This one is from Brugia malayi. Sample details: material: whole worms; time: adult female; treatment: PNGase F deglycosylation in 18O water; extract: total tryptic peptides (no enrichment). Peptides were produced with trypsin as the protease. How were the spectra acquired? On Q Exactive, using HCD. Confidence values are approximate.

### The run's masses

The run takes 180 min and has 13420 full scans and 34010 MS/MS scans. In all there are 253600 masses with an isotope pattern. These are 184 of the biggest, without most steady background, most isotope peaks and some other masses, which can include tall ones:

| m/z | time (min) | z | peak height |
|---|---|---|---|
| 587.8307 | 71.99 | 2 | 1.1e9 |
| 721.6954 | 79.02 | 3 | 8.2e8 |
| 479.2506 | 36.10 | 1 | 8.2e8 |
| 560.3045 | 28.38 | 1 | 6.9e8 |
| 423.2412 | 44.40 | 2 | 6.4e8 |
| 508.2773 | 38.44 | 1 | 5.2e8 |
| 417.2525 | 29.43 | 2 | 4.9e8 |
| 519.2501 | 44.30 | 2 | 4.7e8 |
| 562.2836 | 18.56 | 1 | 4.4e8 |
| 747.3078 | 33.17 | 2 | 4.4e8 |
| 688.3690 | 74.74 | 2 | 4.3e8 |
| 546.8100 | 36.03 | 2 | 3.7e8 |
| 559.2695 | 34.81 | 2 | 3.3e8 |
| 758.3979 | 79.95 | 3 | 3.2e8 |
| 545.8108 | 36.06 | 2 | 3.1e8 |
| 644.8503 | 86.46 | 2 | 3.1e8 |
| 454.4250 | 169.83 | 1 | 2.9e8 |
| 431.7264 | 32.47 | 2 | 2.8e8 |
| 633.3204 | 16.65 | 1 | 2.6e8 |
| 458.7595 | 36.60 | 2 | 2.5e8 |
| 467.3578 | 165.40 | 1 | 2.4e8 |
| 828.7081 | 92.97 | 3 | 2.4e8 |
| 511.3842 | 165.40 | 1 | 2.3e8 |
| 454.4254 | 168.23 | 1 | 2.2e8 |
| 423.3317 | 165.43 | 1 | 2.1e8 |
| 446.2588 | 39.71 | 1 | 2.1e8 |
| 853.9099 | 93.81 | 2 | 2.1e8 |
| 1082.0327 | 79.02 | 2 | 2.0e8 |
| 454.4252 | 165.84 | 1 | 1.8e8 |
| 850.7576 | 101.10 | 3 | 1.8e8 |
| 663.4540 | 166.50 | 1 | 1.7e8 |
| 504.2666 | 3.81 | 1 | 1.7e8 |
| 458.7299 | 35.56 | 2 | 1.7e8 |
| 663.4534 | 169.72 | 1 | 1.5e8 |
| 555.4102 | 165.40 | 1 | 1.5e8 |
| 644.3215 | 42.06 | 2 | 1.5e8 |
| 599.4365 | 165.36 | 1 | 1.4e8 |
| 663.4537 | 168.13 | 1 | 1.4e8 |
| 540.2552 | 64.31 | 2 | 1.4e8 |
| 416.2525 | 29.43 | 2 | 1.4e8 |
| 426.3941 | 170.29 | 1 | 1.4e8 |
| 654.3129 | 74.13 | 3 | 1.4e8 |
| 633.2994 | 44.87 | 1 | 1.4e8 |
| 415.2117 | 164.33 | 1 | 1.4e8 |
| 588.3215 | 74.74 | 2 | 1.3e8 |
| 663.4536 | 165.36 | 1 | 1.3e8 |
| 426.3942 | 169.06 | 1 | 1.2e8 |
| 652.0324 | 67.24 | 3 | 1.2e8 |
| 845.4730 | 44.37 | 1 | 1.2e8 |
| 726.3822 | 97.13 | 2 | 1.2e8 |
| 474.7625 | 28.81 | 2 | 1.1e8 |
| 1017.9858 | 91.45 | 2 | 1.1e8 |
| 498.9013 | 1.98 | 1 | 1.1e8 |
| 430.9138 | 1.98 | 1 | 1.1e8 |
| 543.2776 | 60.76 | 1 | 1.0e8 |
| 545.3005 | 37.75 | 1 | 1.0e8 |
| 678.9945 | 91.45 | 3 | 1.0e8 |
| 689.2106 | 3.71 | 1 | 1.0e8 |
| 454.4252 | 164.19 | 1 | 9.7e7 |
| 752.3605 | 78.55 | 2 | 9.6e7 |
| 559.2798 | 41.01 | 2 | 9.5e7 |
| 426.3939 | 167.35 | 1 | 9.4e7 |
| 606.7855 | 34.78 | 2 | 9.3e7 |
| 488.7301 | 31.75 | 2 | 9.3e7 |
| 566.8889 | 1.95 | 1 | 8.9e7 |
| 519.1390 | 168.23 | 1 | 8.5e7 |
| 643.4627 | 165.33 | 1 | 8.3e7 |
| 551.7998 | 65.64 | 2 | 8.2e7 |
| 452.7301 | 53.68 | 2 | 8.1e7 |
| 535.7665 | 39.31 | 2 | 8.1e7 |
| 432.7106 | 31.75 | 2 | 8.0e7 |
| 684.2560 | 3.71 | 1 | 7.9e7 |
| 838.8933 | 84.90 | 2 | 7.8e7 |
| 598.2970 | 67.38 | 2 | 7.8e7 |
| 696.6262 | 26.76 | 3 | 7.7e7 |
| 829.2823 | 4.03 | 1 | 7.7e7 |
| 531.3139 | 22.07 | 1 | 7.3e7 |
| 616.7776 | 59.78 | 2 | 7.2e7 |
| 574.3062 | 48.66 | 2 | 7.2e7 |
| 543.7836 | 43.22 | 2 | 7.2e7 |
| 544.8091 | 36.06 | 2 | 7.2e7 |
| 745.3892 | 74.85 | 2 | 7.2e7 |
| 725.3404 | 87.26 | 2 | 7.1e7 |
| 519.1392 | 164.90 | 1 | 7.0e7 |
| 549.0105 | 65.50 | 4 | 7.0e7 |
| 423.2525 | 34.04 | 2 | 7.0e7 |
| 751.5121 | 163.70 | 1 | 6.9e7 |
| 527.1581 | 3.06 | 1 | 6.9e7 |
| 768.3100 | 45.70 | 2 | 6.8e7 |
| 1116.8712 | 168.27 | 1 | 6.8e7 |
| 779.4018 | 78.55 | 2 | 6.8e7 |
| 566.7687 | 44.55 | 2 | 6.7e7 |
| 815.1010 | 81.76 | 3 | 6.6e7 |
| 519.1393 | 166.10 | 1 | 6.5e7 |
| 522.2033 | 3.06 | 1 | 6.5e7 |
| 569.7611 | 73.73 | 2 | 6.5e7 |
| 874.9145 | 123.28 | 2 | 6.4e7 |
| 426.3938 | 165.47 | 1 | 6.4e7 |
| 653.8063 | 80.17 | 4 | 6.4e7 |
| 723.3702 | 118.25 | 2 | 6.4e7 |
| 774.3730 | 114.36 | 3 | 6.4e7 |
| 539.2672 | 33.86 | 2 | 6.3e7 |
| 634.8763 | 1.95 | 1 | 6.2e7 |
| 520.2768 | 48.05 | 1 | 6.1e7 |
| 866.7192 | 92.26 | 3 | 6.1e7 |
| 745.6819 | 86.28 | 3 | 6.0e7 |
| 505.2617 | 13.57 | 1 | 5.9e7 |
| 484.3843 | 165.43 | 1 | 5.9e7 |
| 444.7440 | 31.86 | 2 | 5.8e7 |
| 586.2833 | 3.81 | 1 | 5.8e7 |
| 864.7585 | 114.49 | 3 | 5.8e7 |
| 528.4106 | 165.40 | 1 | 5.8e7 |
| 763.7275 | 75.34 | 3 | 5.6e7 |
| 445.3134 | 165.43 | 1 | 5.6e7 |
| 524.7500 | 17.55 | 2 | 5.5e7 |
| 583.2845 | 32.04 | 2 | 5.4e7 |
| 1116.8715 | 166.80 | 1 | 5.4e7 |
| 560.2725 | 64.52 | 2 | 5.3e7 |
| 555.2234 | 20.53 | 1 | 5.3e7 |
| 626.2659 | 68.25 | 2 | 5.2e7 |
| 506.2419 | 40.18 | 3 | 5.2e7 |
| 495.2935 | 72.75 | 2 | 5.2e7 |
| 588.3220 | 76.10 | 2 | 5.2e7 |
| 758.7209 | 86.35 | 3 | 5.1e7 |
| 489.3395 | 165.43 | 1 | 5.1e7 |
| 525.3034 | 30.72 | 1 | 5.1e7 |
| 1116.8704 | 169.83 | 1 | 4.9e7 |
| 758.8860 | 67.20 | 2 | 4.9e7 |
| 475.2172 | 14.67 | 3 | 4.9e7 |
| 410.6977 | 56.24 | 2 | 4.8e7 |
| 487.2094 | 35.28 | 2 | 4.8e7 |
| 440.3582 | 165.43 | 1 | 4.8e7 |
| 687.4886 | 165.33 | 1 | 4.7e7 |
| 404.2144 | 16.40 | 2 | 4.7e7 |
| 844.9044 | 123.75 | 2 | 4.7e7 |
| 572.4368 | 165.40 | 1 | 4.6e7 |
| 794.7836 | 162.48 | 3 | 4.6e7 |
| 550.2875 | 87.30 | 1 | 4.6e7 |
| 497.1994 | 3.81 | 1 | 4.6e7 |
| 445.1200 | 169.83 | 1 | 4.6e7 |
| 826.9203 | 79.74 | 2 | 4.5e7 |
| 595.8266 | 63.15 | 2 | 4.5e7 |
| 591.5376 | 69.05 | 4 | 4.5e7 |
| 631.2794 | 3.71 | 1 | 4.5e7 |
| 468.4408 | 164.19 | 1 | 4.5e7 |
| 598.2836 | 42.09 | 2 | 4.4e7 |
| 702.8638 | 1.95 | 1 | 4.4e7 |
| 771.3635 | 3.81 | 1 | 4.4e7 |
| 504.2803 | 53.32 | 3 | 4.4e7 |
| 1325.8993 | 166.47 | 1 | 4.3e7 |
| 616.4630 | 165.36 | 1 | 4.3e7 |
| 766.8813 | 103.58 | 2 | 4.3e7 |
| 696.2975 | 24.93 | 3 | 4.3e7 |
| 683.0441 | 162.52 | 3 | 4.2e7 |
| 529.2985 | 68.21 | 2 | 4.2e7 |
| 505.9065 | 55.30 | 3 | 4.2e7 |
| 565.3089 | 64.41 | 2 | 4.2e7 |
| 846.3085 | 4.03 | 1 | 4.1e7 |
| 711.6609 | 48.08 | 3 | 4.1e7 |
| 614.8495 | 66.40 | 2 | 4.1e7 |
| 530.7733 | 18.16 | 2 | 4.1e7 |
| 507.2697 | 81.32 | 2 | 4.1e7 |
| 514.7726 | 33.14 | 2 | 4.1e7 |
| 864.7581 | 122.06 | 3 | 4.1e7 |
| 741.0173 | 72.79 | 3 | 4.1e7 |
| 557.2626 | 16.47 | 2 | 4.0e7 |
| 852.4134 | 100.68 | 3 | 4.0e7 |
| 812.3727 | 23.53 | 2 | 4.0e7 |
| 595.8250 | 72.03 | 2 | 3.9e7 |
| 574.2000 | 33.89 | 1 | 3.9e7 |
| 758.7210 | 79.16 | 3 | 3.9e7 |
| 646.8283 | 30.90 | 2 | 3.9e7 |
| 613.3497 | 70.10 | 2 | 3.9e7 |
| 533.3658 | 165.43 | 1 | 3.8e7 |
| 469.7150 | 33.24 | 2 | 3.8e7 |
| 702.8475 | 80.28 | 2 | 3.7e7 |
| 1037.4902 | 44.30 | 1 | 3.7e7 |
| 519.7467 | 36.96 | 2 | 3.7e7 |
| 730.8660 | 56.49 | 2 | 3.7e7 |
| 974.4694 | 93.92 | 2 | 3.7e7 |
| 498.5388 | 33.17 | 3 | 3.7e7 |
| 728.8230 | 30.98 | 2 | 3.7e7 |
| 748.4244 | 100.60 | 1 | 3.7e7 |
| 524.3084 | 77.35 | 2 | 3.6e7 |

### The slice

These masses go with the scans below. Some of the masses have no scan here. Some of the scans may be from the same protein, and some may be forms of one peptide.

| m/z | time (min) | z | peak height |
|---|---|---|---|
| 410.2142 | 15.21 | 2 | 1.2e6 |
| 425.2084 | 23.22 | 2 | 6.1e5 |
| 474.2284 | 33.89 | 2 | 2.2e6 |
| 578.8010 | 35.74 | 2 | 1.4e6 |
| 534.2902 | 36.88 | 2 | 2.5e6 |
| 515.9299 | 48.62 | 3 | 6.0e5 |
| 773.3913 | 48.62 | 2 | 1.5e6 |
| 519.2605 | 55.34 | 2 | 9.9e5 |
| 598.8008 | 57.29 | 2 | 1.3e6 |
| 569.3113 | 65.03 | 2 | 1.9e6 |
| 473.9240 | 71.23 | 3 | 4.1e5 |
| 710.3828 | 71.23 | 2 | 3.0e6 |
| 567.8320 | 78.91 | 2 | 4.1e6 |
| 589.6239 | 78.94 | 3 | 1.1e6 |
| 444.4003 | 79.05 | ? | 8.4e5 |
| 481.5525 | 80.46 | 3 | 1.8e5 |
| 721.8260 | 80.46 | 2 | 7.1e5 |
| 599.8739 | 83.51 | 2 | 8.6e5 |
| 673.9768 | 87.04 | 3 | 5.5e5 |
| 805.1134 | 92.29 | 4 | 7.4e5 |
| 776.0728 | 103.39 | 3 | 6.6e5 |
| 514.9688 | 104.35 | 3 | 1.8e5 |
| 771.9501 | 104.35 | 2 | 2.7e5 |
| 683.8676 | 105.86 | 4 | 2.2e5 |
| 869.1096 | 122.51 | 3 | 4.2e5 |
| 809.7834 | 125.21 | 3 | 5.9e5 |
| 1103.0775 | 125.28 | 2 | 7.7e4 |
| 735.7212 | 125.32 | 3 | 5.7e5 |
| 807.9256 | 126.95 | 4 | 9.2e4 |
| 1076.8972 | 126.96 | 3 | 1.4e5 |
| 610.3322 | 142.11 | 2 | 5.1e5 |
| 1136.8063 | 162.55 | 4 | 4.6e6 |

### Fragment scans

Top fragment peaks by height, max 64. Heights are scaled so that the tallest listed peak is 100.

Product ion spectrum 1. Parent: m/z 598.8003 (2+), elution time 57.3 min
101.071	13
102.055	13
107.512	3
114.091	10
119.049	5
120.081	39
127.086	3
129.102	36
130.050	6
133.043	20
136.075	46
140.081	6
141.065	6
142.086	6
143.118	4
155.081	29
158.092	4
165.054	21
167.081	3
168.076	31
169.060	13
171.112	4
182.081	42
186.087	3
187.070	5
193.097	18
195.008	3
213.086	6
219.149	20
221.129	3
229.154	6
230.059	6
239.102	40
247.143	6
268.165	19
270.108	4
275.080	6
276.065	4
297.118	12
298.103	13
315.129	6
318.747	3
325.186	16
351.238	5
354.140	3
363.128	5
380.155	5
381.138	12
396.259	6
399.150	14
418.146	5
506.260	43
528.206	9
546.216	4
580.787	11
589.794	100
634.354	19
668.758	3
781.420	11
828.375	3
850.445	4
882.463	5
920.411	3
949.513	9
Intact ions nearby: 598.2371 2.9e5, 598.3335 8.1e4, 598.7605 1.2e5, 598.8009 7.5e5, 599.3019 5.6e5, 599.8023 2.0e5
Matched peaks: parent-18^2+ (589.794) | Y immonium (136.075) | y5 (506.260) | y1 (182.081) | y2 (239.102) | F immonium (120.081) | b2-18 (168.076) | internal-PG (155.081) | internal-PGL (268.165) | y6 (634.354) | internal-PGLG (325.186) | b4-17 (399.150) | b2-17 (169.060) | E immonium (102.055) | a1 (101.071) | b3-17 (298.103) | b3-18 (297.118) | y7 (781.420) | internal-KPGL (396.259) | b3 (315.129) | internal-GE (187.070) | y8 (882.463) | internal-GL-28 (143.118) | a2 (158.092) | b5-17 (546.216) | internal-GL (171.112) | b2 (186.087) | internal-PG-28 (127.086)
Likeliest peptide: QGETFKPGLGY
Confidence in the match: confident
Source protein: TEP1-F (Bma-tep-1, A0A4E9FF11)

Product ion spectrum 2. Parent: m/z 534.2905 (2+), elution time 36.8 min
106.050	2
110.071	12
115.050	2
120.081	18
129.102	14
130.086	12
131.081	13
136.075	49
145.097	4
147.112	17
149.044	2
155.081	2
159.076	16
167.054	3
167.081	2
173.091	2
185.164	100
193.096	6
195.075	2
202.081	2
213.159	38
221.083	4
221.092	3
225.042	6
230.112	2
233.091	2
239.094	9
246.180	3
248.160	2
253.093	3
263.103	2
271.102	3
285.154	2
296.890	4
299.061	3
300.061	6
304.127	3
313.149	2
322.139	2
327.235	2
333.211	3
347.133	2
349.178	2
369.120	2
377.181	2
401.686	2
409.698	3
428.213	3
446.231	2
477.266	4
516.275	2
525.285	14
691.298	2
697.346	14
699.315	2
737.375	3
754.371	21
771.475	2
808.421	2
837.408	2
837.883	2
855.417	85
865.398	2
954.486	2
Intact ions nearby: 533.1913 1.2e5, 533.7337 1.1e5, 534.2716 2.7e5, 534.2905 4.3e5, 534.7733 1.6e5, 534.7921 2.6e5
Matched peaks: a2 (185.164) | y9 (855.417) | Y immonium (136.075) | b2 (213.159) | y8 (754.371) | y1 (147.112) | internal-TG (159.076) | y7 (697.346) | y1-18 (129.102) | parent-18^2+ (525.285) | internal-TG-28 (131.081) | y1-17 (130.086) | internal-GY-28 (193.096) | y5 (477.266) | y2 (246.180) | y3 (333.211) | y9^2+ (428.213) | internal-GY (221.092) | internal-TGY-18 (304.127) | y10 (954.486) | internal-GGS (202.081) | y9-18 (837.408) | b5-18 (516.275) | internal-GG (115.050) | internal-TGY (322.139) | y7^2+ (349.178)
Likeliest peptide: LVTGYGGSSVK
Confidence in the match: confident
Source protein: TEP1-F (Bma-tep-1, A0A4E9FF11)

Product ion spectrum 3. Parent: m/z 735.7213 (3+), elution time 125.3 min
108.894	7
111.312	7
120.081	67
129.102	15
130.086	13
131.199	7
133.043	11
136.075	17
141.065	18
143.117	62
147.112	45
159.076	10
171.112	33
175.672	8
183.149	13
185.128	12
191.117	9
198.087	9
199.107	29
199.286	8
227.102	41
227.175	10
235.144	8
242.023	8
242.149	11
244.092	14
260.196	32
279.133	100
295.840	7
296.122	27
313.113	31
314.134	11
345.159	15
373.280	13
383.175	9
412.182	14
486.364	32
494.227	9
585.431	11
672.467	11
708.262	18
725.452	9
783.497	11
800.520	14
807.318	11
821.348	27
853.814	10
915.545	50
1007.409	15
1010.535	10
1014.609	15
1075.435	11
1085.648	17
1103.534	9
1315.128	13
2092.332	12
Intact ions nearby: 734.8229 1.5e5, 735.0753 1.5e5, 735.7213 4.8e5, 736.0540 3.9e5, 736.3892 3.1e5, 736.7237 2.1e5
Matched peaks: y8 (915.545) | y1 (147.112) | y2 (260.196) | y4 (486.364) | internal-PES-18 (296.122) | internal-PESYC[Carbamidomethyl]A (708.262) | y10 (1085.648) | Y immonium (136.075) | internal-C[Carbamidomethyl]AL (345.159) | y9 (1014.609) | y1-18 (129.102) | b9 (1007.409) | y7 (800.520) | y3 (373.280) | y1-17 (130.086) | y5 (585.431) | y7-17 (783.497) | C(cam) immonium (133.043) | y6 (672.467) | internal-PES (314.134) | a2 (159.076)
Likeliest peptide: ADPESYC[Carbamidomethyl]ALLAVDQSVLLLK
Confidence in the match: confident
Source protein: TEP1-F (Bma-tep-1, A0A4E9FF11)

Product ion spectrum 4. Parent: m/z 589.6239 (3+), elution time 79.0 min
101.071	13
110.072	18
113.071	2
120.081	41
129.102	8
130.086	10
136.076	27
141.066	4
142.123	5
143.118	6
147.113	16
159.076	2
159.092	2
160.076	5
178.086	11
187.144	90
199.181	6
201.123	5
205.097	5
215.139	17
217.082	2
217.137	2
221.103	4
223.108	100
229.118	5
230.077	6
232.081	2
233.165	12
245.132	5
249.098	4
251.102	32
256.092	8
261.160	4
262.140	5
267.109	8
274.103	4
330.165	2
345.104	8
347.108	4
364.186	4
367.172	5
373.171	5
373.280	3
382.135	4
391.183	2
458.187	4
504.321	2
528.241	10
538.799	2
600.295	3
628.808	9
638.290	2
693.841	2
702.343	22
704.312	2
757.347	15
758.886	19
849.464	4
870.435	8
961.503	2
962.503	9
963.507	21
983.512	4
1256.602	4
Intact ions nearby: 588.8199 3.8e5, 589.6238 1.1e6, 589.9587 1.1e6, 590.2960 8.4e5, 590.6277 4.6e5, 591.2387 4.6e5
Matched peaks: a2 (223.108) | internal-IT-28 (187.144) | F immonium (120.081) | b2 (251.102) | Y immonium (136.076) | y12^2+ (702.343) | y13^2+ (758.886) | H immonium (110.072) | internal-IT (215.139) | y1 (147.113) | y6 (757.347) | Q immonium (101.071) | internal-LF-28 (233.165) | y4 (528.241) | y1-17 (130.086) | y11^2+ (628.808) | y1-18 (129.102) | internal-GTD-18 (256.092) | internal-HE (267.109) | y7 (870.435) | internal-FG (205.097) | y3-18 (373.171) | internal-DL-28 (201.123) | y2 (262.140) | internal-DL (229.118) | internal-TQH (367.172) | internal-GTD (274.103) | internal-LF (261.160) | internal-GT-18 (141.066) | y8 (983.512) | internal-HE-18 (249.098) | y11 (1256.602) | internal-HED (382.135) | b3 (364.186) | y10^2+ (600.295) | internal-GT (159.076) | y3 (391.183) | internal-TD (217.082) | y5-18 (638.290) | internal-TDL (330.165)
Likeliest peptide: SYLFGTDLITQHEDK
Confidence in the match: confident
Source protein: TEP1-F (Bma-tep-1, A0A4E9FF11)

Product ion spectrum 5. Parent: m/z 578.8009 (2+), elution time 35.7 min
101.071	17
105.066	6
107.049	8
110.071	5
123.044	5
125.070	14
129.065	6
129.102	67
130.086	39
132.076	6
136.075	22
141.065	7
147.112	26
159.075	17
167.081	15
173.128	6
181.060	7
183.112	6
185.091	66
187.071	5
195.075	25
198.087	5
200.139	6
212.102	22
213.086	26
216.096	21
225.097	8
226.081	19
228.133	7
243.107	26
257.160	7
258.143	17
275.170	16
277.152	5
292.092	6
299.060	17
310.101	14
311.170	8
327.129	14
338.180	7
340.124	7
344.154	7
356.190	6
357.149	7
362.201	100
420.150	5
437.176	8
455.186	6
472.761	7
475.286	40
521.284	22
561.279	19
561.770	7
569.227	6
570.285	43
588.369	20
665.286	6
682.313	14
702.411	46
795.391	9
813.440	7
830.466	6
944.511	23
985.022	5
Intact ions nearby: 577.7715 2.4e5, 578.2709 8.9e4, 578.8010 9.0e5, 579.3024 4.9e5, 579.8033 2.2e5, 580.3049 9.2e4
Matched peaks: y3 (362.201) | y1-18 (129.102) | a2 (185.091) | y6 (702.411) | parent-17^2+ (570.285) | y4 (475.286) | y1-17 (130.086) | internal-NQ (243.107) | y1 (147.112) | b2 (213.086) | b2-18 (195.075) | y8 (944.511) | y9^2+ (521.284) | internal-PN (212.102) | internal-SQ (216.096) | y5 (588.369) | y2-17 (258.143) | Q immonium (101.071) | y2 (275.170) | b3 (327.129) | b3-17 (310.101) | b6 (682.313) | b7 (795.391) | b4-18 (437.176) | internal-NI (228.133) | y7-17 (813.440) | y8^2+ (472.761) | internal-NQN (357.149) | y2-18 (257.160) | y7 (830.466) | b5 (569.227) | b4 (455.186) | b6-17 (665.286) | internal-NI-28 (200.139) | internal-QNI (356.190) | internal-SQ-18 (198.087)
Likeliest peptide: DPNQNIISQK
Confidence in the match: confident
Source protein: TEP1-F (Bma-tep-1, A0A4E9FF11)

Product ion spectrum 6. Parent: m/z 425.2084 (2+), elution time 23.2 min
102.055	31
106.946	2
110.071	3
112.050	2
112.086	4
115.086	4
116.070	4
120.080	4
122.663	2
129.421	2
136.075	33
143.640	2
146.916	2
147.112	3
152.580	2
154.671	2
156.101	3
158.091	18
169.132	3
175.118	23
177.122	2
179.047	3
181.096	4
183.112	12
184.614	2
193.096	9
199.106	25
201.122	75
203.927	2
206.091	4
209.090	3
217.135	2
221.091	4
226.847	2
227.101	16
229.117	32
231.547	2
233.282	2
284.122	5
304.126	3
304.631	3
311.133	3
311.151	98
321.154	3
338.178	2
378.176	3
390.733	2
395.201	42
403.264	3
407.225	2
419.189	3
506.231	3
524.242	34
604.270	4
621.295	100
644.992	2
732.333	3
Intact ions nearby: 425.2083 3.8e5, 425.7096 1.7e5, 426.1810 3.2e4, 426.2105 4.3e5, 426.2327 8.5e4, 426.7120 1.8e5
Matched peaks: y5 (621.295) | y5^2+ (311.151) | a2 (201.122) | y3 (395.201) | y4 (524.242) | Y immonium (136.075) | b2 (229.117) | E immonium (102.055) | internal-EP-28 (199.106) | y1 (175.118) | y1-17 (158.091) | internal-EP (227.101) | internal-GY-28 (193.096) | internal-PEG (284.122) | y5-17 (604.270) | R-17 immonium (112.086) | internal-GY (221.091) | y2-17 (321.154) | internal-EP-18 (209.090) | y6-18 (732.333) | y4-18 (506.231) | y3-17 (378.176) | y2 (338.178)
Likeliest peptide: VEPEGYR
Confidence in the match: fairly confident
Source protein: TEP1-F (Bma-tep-1, A0A4E9FF11)

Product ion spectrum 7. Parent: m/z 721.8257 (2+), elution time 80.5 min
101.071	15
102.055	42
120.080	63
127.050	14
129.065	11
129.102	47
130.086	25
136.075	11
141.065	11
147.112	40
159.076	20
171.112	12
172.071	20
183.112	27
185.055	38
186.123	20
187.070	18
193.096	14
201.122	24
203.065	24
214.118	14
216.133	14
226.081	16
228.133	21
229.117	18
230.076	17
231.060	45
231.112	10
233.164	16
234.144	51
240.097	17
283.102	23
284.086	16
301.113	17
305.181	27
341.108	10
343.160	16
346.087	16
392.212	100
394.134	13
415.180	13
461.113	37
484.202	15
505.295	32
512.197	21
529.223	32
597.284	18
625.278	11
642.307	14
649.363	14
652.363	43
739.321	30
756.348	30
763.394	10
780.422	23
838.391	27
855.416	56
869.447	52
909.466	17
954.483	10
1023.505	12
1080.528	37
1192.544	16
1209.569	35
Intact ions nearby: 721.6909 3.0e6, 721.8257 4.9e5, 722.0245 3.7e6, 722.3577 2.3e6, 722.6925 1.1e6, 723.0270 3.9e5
Matched peaks: F immonium (120.080) | y7 (869.447) | y1-18 (129.102) | b2 (231.060) | y1 (147.112) | y9-17 (1080.528) | b4 (461.113) | y1-17 (130.086) | a2 (203.065) | b3 (346.087) | Q immonium (101.071) | y5 (649.363) | Y immonium (136.075)
Likeliest peptide: DDDDIGYNFLQK
Confidence in the match: confident
Source protein: TEP1-F (Bma-tep-1, A0A4E9FF11)
Likely interfering peptide: LGEDNINVVEGNEQFISASK, charge 3, m/z 721.69; its peaks: b2 (171.112) | y2 (234.144) | y3 (305.181) | y4 (392.212) | b4 (415.180) | y5 (505.295) | b5 (529.223) | b6 (642.307) | y6 (652.363) | b7 (756.348) | y7 (780.422) | b8 (855.416) | y8 (909.466) | b9 (954.483) | y9 (1023.505) | y11 (1209.569)

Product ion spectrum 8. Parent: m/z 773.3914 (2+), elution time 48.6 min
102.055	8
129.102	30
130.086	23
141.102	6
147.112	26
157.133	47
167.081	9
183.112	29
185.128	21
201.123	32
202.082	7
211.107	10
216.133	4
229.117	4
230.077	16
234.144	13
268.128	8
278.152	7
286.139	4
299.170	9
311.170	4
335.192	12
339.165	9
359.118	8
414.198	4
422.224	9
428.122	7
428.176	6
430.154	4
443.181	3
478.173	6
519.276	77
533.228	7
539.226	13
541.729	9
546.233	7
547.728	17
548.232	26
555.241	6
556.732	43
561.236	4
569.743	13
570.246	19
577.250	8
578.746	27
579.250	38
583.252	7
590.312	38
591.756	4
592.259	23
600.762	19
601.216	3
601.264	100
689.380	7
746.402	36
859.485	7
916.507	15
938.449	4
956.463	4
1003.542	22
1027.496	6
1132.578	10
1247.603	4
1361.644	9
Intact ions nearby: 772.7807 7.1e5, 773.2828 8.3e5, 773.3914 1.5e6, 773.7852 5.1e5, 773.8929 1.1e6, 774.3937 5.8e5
Matched peaks: y5 (519.276) | a2 (157.133) | y6 (590.312) | y8 (746.402) | y1-18 (129.102) | y1 (147.112) | y1-17 (130.086) | y11 (1003.542) | b2 (185.128) | y10 (916.507) | y2 (234.144) | y3 (335.192) | y12 (1132.578) | y4 (422.224) | b3 (299.170) | y14 (1361.644) | internal-NDE (359.118) | E immonium (102.055) | internal-PST-18 (268.128) | y7 (689.380) | y9 (859.485) | b11 (1027.496) | internal-PST (286.139) | b4 (414.198) | y2-18 (216.133) | b10 (956.463) | y13 (1247.603) | b10-18 (938.449)
Likeliest peptide: AINDESGLGVAPSTSK
Confidence in the match: confident
Source protein: TEP1-F (Bma-tep-1, A0A4E9FF11)

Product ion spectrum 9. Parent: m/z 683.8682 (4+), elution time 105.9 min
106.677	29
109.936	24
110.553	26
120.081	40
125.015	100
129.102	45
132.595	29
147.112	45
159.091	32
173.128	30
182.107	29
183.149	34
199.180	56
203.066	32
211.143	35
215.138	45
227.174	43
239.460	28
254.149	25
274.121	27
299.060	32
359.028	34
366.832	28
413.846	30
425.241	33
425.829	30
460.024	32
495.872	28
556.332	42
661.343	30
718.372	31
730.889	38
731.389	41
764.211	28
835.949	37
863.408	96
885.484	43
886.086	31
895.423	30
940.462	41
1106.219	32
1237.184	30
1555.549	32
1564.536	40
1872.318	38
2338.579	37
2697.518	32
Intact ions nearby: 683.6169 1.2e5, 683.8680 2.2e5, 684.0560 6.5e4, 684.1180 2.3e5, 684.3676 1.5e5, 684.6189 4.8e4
Matched peaks: y8 (863.408) | y1 (147.112) | y1-18 (129.102) | b15^2+ (885.484) | b5 (556.332) | b12^2+ iso1 (731.389) | F immonium (120.081) | b12^2+ (730.889) | b14^2+ (835.949) | b4-18 (425.241) | W immonium (159.091) | a2 (173.128) | y6 (661.343)
Likeliest peptide: VTLELPWHHFTVPLVVSDDGTIQK with an M+1 precursor
Confidence in the match: fairly confident
Source protein: TEP1-F (Bma-tep-1, A0A4E9FF11)

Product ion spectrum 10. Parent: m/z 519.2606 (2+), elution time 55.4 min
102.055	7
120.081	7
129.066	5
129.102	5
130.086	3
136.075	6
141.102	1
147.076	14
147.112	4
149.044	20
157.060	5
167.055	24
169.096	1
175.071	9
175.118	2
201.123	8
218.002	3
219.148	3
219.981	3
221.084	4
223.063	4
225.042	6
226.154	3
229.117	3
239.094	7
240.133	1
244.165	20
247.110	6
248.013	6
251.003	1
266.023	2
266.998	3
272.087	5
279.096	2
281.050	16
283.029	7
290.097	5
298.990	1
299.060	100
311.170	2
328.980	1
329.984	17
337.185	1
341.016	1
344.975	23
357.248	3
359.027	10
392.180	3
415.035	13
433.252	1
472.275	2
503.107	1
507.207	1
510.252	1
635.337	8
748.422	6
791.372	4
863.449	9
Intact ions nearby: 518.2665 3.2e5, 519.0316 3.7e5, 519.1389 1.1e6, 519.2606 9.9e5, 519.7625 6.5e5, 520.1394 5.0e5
Matched peaks: y2 (244.165) | a2 (147.076) | b2 (175.071) | y7 (863.449) | y5 (635.337) | Y immonium (136.075) | y6 (748.422) | b3-18 (272.087) | b2-18 (157.060) | y1-18 (129.102) | b3 (290.097) | y1 (147.112) | internal-DLY (392.180) | y3 (357.248) | y2-18 (226.154) | y1-17 (130.086) | y4 (472.275) | parent-18^2+ (510.252) | internal-DLYD (507.207)
Likeliest peptide: SSDLYDLPK
Confidence in the match: confident
Source protein: TEP1-F (Bma-tep-1, A0A4E9FF11)

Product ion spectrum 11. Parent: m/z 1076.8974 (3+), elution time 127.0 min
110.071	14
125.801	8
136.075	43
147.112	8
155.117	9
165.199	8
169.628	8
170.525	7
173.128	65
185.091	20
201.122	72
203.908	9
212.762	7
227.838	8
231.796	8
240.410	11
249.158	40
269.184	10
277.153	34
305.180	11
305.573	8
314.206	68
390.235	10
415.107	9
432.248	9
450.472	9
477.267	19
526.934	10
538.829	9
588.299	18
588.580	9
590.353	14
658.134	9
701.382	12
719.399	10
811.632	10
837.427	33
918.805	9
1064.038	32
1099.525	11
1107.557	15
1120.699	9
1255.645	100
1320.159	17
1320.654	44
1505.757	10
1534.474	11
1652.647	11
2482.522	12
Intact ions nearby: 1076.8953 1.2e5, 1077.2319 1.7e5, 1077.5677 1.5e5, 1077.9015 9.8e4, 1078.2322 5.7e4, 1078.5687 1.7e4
Matched peaks: y24^2+ (1255.645) | b2 (201.122) | b3 (314.206) | a2 (173.128) | y25^2+ iso1 (1320.654) | Y immonium (136.075) | internal-LY-28 (249.158) | internal-LY (277.153) | internal-PS (185.091) | b4 (477.267) | y25^2+ (1320.159) | b5 (590.353) | H immonium (110.071) | b6-18 (701.382) | y11 (1099.525) | y3 (305.180) | b6 (719.399) | y28-18^2+ (1505.757) | internal-ILY (390.235) | y1 (147.112)
Likeliest peptide: SILYIEPSISPSNNFLQLIADHTGVVDTGK
Confidence in the match: fairly confident
Source protein: TEP1-F (Bma-tep-1, A0A4E9FF11)

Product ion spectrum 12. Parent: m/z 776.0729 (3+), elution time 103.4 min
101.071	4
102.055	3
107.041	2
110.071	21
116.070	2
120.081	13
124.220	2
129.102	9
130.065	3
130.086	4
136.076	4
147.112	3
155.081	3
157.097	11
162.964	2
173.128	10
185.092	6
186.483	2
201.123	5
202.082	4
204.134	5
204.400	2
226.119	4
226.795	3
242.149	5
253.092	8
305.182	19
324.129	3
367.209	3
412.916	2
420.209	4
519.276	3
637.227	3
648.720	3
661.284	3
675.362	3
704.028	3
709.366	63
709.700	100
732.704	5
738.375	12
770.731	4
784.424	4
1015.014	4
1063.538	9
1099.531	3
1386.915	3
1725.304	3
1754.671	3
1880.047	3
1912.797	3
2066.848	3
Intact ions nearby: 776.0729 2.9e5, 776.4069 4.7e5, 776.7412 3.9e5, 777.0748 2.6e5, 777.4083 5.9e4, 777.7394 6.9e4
Compared with scan 11, this peptide measures about 902.47 Da lighter. Shared peaks include that scan's y1, y3 and y11.
Matched peaks: y20^3+ iso1 (709.700) | y20^3+ (709.366) | H immonium (110.071) | y3 (305.182) | F immonium (120.081) | y21^3+ (738.375) | a2 (173.128) | y20^2+ (1063.538) | y1-18 (129.102) | b2 (201.123) | y2 (204.134) | y4 (420.209) | Q immonium (101.071) | y19^2+ (1015.014) | y1-17 (130.086) | internal-ADH (324.129) | y7 (675.362) | y5 (519.276) | y1 (147.112) | y11 (1099.531)
Likeliest peptide: ISPSNNFLQLIADHTGVVDTGK
Confidence in the match: fairly confident
Source protein: TEP1-F (Bma-tep-1, A0A4E9FF11)

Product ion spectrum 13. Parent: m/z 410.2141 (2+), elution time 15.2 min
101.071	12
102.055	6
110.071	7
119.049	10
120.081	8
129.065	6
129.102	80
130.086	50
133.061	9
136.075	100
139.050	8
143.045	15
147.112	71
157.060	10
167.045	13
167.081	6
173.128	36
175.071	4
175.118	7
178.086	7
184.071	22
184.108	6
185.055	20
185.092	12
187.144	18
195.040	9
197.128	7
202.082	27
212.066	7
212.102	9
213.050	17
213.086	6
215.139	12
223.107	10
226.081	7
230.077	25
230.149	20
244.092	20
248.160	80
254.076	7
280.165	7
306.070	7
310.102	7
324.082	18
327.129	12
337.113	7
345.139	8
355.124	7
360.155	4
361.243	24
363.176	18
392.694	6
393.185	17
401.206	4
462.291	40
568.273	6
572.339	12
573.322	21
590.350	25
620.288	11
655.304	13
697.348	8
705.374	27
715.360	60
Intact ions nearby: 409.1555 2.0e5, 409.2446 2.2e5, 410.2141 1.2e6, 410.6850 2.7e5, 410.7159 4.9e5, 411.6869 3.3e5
Matched peaks: y1-18 (129.102) | y2 (248.160) | y1 (147.112) | y1-17 (130.086) | y4 (462.291) | y6 (705.374) | a2 (202.082) | b2 (230.077) | y5 (590.350) | y3 (361.243) | y5-17 (573.322) | y2-18 (230.149) | b2-17 (213.050) | b6-18 (655.304) | Q immonium (101.071) | y5-18 (572.339) | internal-DQT-18 (327.129) | internal-DQT (345.139) | b2-18 (212.066) | parent-18^2+ (401.206)
Likeliest peptide: NDQTLTK
Confidence in the match: confident
Source protein: TEP1-F (Bma-tep-1, A0A4E9FF11)

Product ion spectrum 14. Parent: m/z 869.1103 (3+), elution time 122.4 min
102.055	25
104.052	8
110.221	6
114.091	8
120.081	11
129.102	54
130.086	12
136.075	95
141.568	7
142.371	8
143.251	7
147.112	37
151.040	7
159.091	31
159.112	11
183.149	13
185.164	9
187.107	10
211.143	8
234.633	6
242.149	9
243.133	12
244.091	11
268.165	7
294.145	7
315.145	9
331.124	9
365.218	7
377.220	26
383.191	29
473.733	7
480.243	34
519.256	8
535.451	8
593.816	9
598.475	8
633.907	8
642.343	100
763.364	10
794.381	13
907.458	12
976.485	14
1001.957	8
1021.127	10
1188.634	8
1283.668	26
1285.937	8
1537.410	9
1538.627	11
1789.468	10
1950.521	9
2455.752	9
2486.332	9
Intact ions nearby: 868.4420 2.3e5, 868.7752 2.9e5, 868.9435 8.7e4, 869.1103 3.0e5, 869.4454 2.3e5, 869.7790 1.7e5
Matched peaks: y11^2+ (642.343) | Y immonium (136.075) | a2 (129.102) | y1 (147.112) | internal-PPLGD (480.243) | W immonium (159.091) | internal-PLGD (383.191) | y11 (1283.668) | y3 (377.220) | E immonium (102.055) | y8 (976.485) | internal-PL-28 (183.149) | internal-EL (243.133) | y1-17 (130.086) | internal-NE (244.091) | internal-SV-28 (159.112) | b7 (763.364) | internal-SV (187.107) | internal-SNE (331.124) | internal-WQ (315.145) | internal-QI (242.149) | y10^2+ (593.816) | M immonium (104.052) | internal-PL (211.143) | internal-PPLG (365.218) | internal-PLG (268.165)
Likeliest peptide: GVYSNELELSVEPPLGDWQIMVK with an M+2 precursor
Confidence in the match: fairly confident
Source protein: TEP1-F (Bma-tep-1, A0A4E9FF11)

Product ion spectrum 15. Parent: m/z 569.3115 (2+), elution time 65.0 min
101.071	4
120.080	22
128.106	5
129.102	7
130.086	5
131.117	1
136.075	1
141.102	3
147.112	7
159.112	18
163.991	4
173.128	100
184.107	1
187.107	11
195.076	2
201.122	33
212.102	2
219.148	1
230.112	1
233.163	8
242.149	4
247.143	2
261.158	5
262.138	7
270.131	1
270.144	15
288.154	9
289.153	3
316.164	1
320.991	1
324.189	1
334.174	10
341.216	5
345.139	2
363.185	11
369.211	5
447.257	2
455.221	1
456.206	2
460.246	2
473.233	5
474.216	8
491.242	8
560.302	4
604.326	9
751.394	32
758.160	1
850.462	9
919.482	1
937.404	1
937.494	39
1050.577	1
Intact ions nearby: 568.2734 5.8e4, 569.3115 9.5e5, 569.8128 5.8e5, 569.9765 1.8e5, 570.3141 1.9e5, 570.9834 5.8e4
Matched peaks: a2 (173.128) | y8 (937.494) | b2 (201.122) | y6 (751.394) | F immonium (120.080) | internal-SV-28 (159.112) | b3-18 (270.144) | y3 (363.185) | internal-SV (187.107) | internal-SVF (334.174) | y7 (850.462) | b3 (288.154) | y5 (604.326) | y4-17 (474.216) | internal-FI-28 (233.163) | y4 (491.242) | y1-18 (129.102) | y1 (147.112) | y2 (262.138) | b4-18 (369.211) | internal-FI (261.158) | y1-17 (130.086) | y4-18 (473.233) | Q immonium (101.071) | internal-IQ (242.149) | parent-18^2+ (560.302) | internal-QTD (345.139) | internal-VF (247.143) | internal-QT-18 (212.102) | internal-LSVF (447.257) | y8-18^2+ (460.246) | y8-18 (919.482) | internal-SVF-18 (316.164) | y9 (1050.577) | internal-QT (230.112) | internal-VF-28 (219.148)
Likeliest peptide: SLSVFIQTDK
Confidence in the match: confident
Source protein: TEP1-F (Bma-tep-1, A0A4E9FF11)

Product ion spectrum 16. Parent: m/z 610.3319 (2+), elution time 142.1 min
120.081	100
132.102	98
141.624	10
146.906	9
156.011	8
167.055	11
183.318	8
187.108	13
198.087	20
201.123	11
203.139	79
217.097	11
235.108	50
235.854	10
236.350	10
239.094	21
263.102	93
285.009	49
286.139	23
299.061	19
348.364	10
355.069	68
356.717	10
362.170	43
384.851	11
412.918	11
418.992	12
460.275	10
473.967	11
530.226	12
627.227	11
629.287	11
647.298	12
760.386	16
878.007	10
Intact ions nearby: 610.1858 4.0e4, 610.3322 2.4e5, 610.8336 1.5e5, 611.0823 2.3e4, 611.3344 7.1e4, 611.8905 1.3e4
Matched peaks: F immonium (120.081) | y1 (132.102) | b2 (263.102) | y2 (203.139) | a2 (235.108) | b3 (362.170) | internal-IGD (286.139) | b7 (760.386) | b6 (647.298) | b6-18 (629.287) | y5 (460.275)
Likeliest peptide: FDVIGDLLGSAL
Confidence in the match: confident
Source protein: TEP1-F (Bma-tep-1, A0A4E9FF11)

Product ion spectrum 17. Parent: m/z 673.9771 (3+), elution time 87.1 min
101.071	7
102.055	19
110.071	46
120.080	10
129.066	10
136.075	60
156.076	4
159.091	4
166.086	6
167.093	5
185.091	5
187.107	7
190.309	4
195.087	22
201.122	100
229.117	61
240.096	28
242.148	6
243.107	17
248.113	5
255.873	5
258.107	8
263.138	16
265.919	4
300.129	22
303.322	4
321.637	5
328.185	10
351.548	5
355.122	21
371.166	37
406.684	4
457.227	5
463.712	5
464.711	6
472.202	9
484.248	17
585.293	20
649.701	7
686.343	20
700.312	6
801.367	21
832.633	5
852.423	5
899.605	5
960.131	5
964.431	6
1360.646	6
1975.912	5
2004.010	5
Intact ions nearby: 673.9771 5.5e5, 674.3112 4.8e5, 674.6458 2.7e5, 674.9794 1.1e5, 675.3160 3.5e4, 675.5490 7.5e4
Matched peaks: a2 (201.122) | b2 (229.117) | Y immonium (136.075) | H immonium (110.071) | y4 (371.166) | internal-EQ-18 (240.096) | internal-GH (195.087) | y3 (300.129) | y8 (801.367) | y7 (686.343) | E immonium (102.055) | y5 (484.248) | y2 (243.107) | internal-AG (129.066) | b3 (328.185) | internal-VEQD (472.202) | internal-EQ (258.107) | Q immonium (101.071) | b6 (700.312) | internal-IAG (242.148) | y9 (964.431) | b4 (457.227) | internal-GH-28 (167.093)
Likeliest peptide: DLVEQDVEQYDTTIAGHS
Confidence in the match: confident
Source protein: TEP1-F (Bma-tep-1, A0A4E9FF11)

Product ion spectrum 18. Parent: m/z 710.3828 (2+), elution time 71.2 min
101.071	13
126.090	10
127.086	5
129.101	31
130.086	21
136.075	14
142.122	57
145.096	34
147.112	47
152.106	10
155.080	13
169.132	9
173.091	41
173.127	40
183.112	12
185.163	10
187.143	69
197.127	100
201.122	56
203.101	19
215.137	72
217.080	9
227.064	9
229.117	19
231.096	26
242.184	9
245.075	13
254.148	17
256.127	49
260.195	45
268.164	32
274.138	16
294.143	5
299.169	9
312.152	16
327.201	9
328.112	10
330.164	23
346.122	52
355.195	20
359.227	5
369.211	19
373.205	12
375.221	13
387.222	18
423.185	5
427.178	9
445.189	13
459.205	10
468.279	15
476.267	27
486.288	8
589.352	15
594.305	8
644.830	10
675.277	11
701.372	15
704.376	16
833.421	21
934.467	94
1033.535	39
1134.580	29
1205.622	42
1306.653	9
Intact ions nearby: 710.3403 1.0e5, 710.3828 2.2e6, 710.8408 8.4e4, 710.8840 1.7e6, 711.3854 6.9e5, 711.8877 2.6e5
Matched peaks: b2-18 (197.127) | y8 (934.467) | b2 (215.137) | a2 (187.143) | internal-TV (201.122) | internal-TED (346.122) | internal-TAT-18 (256.127) | y1 (147.112) | y2 (260.195) | y11 (1205.622) | internal-TA (173.091) | internal-TV-28 (173.127) | y9 (1033.535) | internal-TA-28 (145.096) | b3-18 (268.164) | y1-18 (129.101) | y10 (1134.580) | y4 (476.267) | internal-TE (231.096) | internal-VTE (330.164) | y7 (833.421) | y1-17 (130.086) | internal-TE-28 (203.101) | b4-18 (369.211) | internal-DL (229.117) | b4 (387.222) | internal-TAT (274.138) | y6 (704.376) | internal-VTE-18 (312.152) | parent-18^2+ (701.372) | b5-18 (468.279) | y5 (589.352) | internal-ED (245.075) | y3 (375.221) | internal-VTED (445.189) | internal-TA-18 (155.080) | internal-TATV (373.205) | internal-TV-18 (183.112) | internal-TEDL (459.205) | y12-18^2+ (644.830) | internal-TED-18 (328.112) | y12 (1306.653) | internal-TD (217.080) | internal-ED-18 (227.064) | y2-18 (242.184) | y11-18^2+ (594.305) | b5 (486.288) | a4 (359.227)
Likeliest peptide: ITATVTEDLTDIK
Confidence in the match: confident
Source protein: TEP1-F (Bma-tep-1, A0A4E9FF11)

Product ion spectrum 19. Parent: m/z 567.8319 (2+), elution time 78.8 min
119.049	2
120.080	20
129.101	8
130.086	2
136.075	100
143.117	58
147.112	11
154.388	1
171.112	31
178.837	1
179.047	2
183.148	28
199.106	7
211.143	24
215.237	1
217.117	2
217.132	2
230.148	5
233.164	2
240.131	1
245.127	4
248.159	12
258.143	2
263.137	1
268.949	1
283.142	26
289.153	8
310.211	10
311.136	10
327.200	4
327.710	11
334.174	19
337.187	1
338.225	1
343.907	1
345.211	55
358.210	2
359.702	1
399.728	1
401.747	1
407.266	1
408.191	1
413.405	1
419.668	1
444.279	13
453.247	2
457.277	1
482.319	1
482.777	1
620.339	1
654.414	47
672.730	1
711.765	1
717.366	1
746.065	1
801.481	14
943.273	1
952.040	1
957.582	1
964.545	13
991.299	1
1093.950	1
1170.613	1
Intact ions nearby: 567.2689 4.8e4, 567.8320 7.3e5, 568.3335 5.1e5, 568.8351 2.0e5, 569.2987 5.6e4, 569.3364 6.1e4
Matched peaks: Y immonium (136.075) | a2 (143.117) | y3 (345.211) | y6 (654.414) | b2 (171.112) | internal-PI-28 (183.148) | internal-YF-28 (283.142) | internal-PI (211.143) | F immonium (120.080) | b3 (334.174) | y7 (801.481) | y8 (964.545) | y4 (444.279) | y2 (248.159) | y6^2+ (327.710) | y1 (147.112) | internal-YF (311.136) | internal-PIV (310.211) | y1-18 (129.101) | internal-PT (199.106) | y2-18 (230.148) | y3-18 (327.200) | internal-FP (245.127) | y1-17 (130.086) | internal-FPI (358.210) | internal-FP-28 (217.132) | y8^2+ (482.777) | internal-FPIV (457.277) | internal-YFP (408.191) | internal-VY (263.137) | internal-PIVP (407.266)
Likeliest peptide: AVYFPIVPTK
Confidence in the match: confident
Source protein: TEP1-F (Bma-tep-1, A0A4E9FF11)

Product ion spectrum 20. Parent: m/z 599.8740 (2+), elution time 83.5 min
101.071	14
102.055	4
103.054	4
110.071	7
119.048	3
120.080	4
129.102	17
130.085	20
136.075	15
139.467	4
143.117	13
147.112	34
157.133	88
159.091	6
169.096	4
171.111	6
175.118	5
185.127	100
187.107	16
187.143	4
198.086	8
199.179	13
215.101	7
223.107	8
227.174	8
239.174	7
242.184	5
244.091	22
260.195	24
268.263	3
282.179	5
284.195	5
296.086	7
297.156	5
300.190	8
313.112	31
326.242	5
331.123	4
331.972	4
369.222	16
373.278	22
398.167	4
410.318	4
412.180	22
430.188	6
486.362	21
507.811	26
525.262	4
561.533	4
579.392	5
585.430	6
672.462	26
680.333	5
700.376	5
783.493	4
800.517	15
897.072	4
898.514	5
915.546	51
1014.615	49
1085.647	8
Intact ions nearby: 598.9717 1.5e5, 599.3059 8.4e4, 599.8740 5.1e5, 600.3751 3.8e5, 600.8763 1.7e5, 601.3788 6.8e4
Compared with scan 3, the neutral mass is about 1006.41 Da lighter. The peaks in common include scan 3's y3, y4, y5, y6, y7, y8, y9 and y10.
Matched peaks: b2 (185.127) | a2 (157.133) | y8 (915.546) | y9 (1014.615) | y1 (147.112) | internal-DQS-18 (313.112) | y9^2+ (507.811) | y6 (672.462) | y2 (260.195) | y3 (373.278) | internal-DQ (244.091) | y4 (486.362) | y1-17 (130.085) | y1-18 (129.102) | internal-SV (187.107) | y7 (800.517) | Q immonium (101.071) | internal-AV-28 (143.117) | internal-LL-28 (199.179) | internal-SVL (300.190) | y10 (1085.647) | internal-LL (227.174) | internal-VD (215.101) | internal-VDQS (430.188) | y5 (585.430) | internal-AV (171.111) | internal-VLL (326.242) | b3 (284.195) | y8-17 (898.514) | y2-18 (242.184) | internal-SVL-18 (282.179) | internal-SV-18 (169.096) | y7-17 (783.493) | internal-DQS (331.123)
Likeliest peptide: LAVDQSVLLLK
Confidence in the match: confident
Source protein: TEP1-F (Bma-tep-1, A0A4E9FF11)

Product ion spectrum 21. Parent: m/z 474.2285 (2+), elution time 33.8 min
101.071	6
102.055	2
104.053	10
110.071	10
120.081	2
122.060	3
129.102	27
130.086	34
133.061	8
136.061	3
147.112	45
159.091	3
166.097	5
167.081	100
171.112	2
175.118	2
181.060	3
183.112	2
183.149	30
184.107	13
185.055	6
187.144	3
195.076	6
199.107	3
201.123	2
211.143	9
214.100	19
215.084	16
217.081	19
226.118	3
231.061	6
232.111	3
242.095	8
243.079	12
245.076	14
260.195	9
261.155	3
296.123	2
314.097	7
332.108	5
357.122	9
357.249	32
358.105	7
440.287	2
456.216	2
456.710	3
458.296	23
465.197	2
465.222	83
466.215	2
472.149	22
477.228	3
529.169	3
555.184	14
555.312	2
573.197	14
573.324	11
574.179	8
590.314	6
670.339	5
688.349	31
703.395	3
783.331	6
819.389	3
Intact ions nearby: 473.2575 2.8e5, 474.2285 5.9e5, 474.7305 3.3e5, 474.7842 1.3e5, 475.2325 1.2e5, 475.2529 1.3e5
Matched peaks: parent-18^2+ (465.222) | y1 (147.112) | y1-17 (130.086) | y3 (357.249) | y6 (688.349) | internal-PI-28 (183.149) | y1-18 (129.102) | y4 (458.296) | b4-18 (472.149) | internal-DT (217.081) | b5-18 (573.197) | b2-17 (243.079) | y5 (573.324) | M immonium (104.053) | y2 (260.195) | internal-PI (211.143) | b3-18 (357.122) | b5-17 (574.179) | b2-18 (242.095) | internal-DDT-18 (314.097) | b3-17 (358.105) | a1 (101.071) | internal-DD (231.061) | b7-18 (783.331) | internal-DDT (332.108) | y6-18 (670.339) | a2 (232.111) | y7 (819.389) | internal-TP (199.107) | internal-TP-28 (171.112) | y5-18 (555.312) | y4-18 (440.287)
Likeliest peptide: QMDDTPIK
Confidence in the match: confident
Source protein: TEP1-F (Bma-tep-1, A0A4E9FF11)

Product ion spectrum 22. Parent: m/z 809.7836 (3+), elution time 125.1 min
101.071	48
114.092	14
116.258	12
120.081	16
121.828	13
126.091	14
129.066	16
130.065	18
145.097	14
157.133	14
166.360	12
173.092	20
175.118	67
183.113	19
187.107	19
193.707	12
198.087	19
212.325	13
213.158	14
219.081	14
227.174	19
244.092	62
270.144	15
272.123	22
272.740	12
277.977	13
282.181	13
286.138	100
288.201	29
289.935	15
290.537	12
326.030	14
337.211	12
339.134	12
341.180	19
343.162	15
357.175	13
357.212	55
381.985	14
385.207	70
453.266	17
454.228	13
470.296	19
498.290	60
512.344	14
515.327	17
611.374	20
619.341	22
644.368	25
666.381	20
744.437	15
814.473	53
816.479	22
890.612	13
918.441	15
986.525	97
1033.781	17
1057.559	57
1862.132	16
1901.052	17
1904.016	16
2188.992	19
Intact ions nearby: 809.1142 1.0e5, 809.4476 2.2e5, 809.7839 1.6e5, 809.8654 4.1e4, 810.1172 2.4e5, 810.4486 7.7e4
Matched peaks: b3 (286.138) | y9 (986.525) | b4 (385.207) | y1 (175.118) | internal-AGD (244.092) | b5 (498.290) | y10 (1057.559) | a4 (357.212) | y7 (814.473) | Q immonium (101.071) | y2 (288.201) | y5 (644.368) | internal-GDV (272.123) | b6 (611.374) | a5 (470.296) | y4 (515.327) | internal-GDAV (343.162) | internal-VEQ (357.175)
Likeliest peptide: IGDVILSVTAQSAIAGDAVEQVLR with an M+2 precursor
Confidence in the match: fairly confident
Source protein: TEP1-F (Bma-tep-1, A0A4E9FF11)

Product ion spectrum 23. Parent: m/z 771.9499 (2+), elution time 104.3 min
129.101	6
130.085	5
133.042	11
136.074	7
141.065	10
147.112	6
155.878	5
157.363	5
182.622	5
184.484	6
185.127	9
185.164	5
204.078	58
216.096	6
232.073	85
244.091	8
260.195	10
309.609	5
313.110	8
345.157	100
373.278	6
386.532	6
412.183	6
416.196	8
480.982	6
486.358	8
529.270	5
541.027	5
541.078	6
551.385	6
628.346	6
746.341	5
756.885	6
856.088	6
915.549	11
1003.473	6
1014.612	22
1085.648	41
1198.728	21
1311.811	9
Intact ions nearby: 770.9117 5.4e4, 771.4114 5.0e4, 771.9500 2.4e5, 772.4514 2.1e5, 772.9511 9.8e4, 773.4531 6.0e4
Compared with scan 20, this peptide measures about 344.15 Da heavier. Shared peaks include scan 20's y1, y2, y3, y4, y8, y9 and y10. Moved by the same mass: scan 20's b2 to 529.270 (b5 here), b3 to 628.346 (b6 here).
Matched peaks: b3 (345.157) | b2 (232.073) | a2 (204.078) | y10 (1085.648) | y9 (1014.612) | y11 (1198.728) | a1 (133.042) | y8 (915.549) | y2 (260.195) | y12 (1311.811) | internal-AL (185.127) | internal-DQ (244.091) | y4 (486.358) | y3 (373.278) | y1-18 (129.101) | b6 (628.346) | internal-QS (216.096) | y1 (147.112) | b5 (529.270) | y1-17 (130.085)
Likeliest peptide: C[Carbamidomethyl]ALLAVDQSVLLLK
Confidence in the match: confident
Source protein: TEP1-F (Bma-tep-1, A0A4E9FF11)

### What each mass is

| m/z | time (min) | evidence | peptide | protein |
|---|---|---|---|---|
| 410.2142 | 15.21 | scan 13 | NDQTLTK | Bma-tep-1 |
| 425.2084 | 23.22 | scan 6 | VEPEGYR | Bma-tep-1 |
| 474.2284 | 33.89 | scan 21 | QMDDTPIK | Bma-tep-1 |
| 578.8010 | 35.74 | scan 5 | DPNQNIISQK | Bma-tep-1 |
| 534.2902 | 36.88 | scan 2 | LVTGYGGSSVK | Bma-tep-1 |
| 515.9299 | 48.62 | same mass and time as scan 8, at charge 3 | AINDESGLGVAPSTSK | Bma-tep-1 |
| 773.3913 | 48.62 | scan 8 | AINDESGLGVAPSTSK | Bma-tep-1 |
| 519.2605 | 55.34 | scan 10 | SSDLYDLPK | Bma-tep-1 |
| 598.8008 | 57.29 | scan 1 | QGETFKPGLGY | Bma-tep-1 |
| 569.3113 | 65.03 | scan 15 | SLSVFIQTDK | Bma-tep-1 |
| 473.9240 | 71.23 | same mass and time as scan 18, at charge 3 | ITATVTEDLTDIK | Bma-tep-1 |
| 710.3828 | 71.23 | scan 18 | ITATVTEDLTDIK | Bma-tep-1 |
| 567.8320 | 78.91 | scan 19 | AVYFPIVPTK | Bma-tep-1 |
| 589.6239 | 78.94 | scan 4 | SYLFGTDLITQHEDK | Bma-tep-1 |
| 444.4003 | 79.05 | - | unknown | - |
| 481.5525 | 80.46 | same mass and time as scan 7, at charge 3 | DDDDIGYNFLQK | Bma-tep-1 |
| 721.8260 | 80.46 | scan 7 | DDDDIGYNFLQK | Bma-tep-1 |
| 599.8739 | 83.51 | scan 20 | LAVDQSVLLLK | Bma-tep-1 |
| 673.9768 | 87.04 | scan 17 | DLVEQDVEQYDTTIAGHS | Bma-tep-1 |
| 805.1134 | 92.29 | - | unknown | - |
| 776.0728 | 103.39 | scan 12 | ISPSNNFLQLIADHTGVVDTGK | Bma-tep-1 |
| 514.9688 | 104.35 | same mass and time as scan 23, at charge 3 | C[Carbamidomethyl]ALLAVDQSVLLLK | Bma-tep-1 |
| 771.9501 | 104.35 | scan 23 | C[Carbamidomethyl]ALLAVDQSVLLLK | Bma-tep-1 |
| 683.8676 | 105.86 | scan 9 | VTLELPWHHFTVPLVVSDDGTIQK with an M+1 precursor | Bma-tep-1 |
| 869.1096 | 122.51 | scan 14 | GVYSNELELSVEPPLGDWQIMVK with an M+2 precursor | Bma-tep-1 |
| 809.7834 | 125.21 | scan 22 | IGDVILSVTAQSAIAGDAVEQVLR with an M+2 precursor | Bma-tep-1 |
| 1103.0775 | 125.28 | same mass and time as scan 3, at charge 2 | ADPESYC[Carbamidomethyl]ALLAVDQSVLLLK | Bma-tep-1 |
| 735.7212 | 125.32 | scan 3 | ADPESYC[Carbamidomethyl]ALLAVDQSVLLLK | Bma-tep-1 |
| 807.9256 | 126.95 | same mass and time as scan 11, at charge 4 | SILYIEPSISPSNNFLQLIADHTGVVDTGK | Bma-tep-1 |
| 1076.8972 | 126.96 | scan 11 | SILYIEPSISPSNNFLQLIADHTGVVDTGK | Bma-tep-1 |
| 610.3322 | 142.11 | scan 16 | FDVIGDLLGSAL | Bma-tep-1 |
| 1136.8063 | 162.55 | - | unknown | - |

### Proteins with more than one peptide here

- Scans 1, 2, 3, 4, 5, 6, 7, 8, 9, 10, 11, 12, 13, 14, 15, 16, 17, 18, 19, 20, 21, 22 and 23: 23 peptides of TEP1-F (Bma-tep-1, A0A4E9FF11). These scans cover residues 145-154, 187-226, 283-306, 339-362, 383-393, 401-408, 422-436, 483-512, 616-635, 643-660, 776-784, 825-840, 885-896, 928-968 and 1009-1020 of its 1530 residues.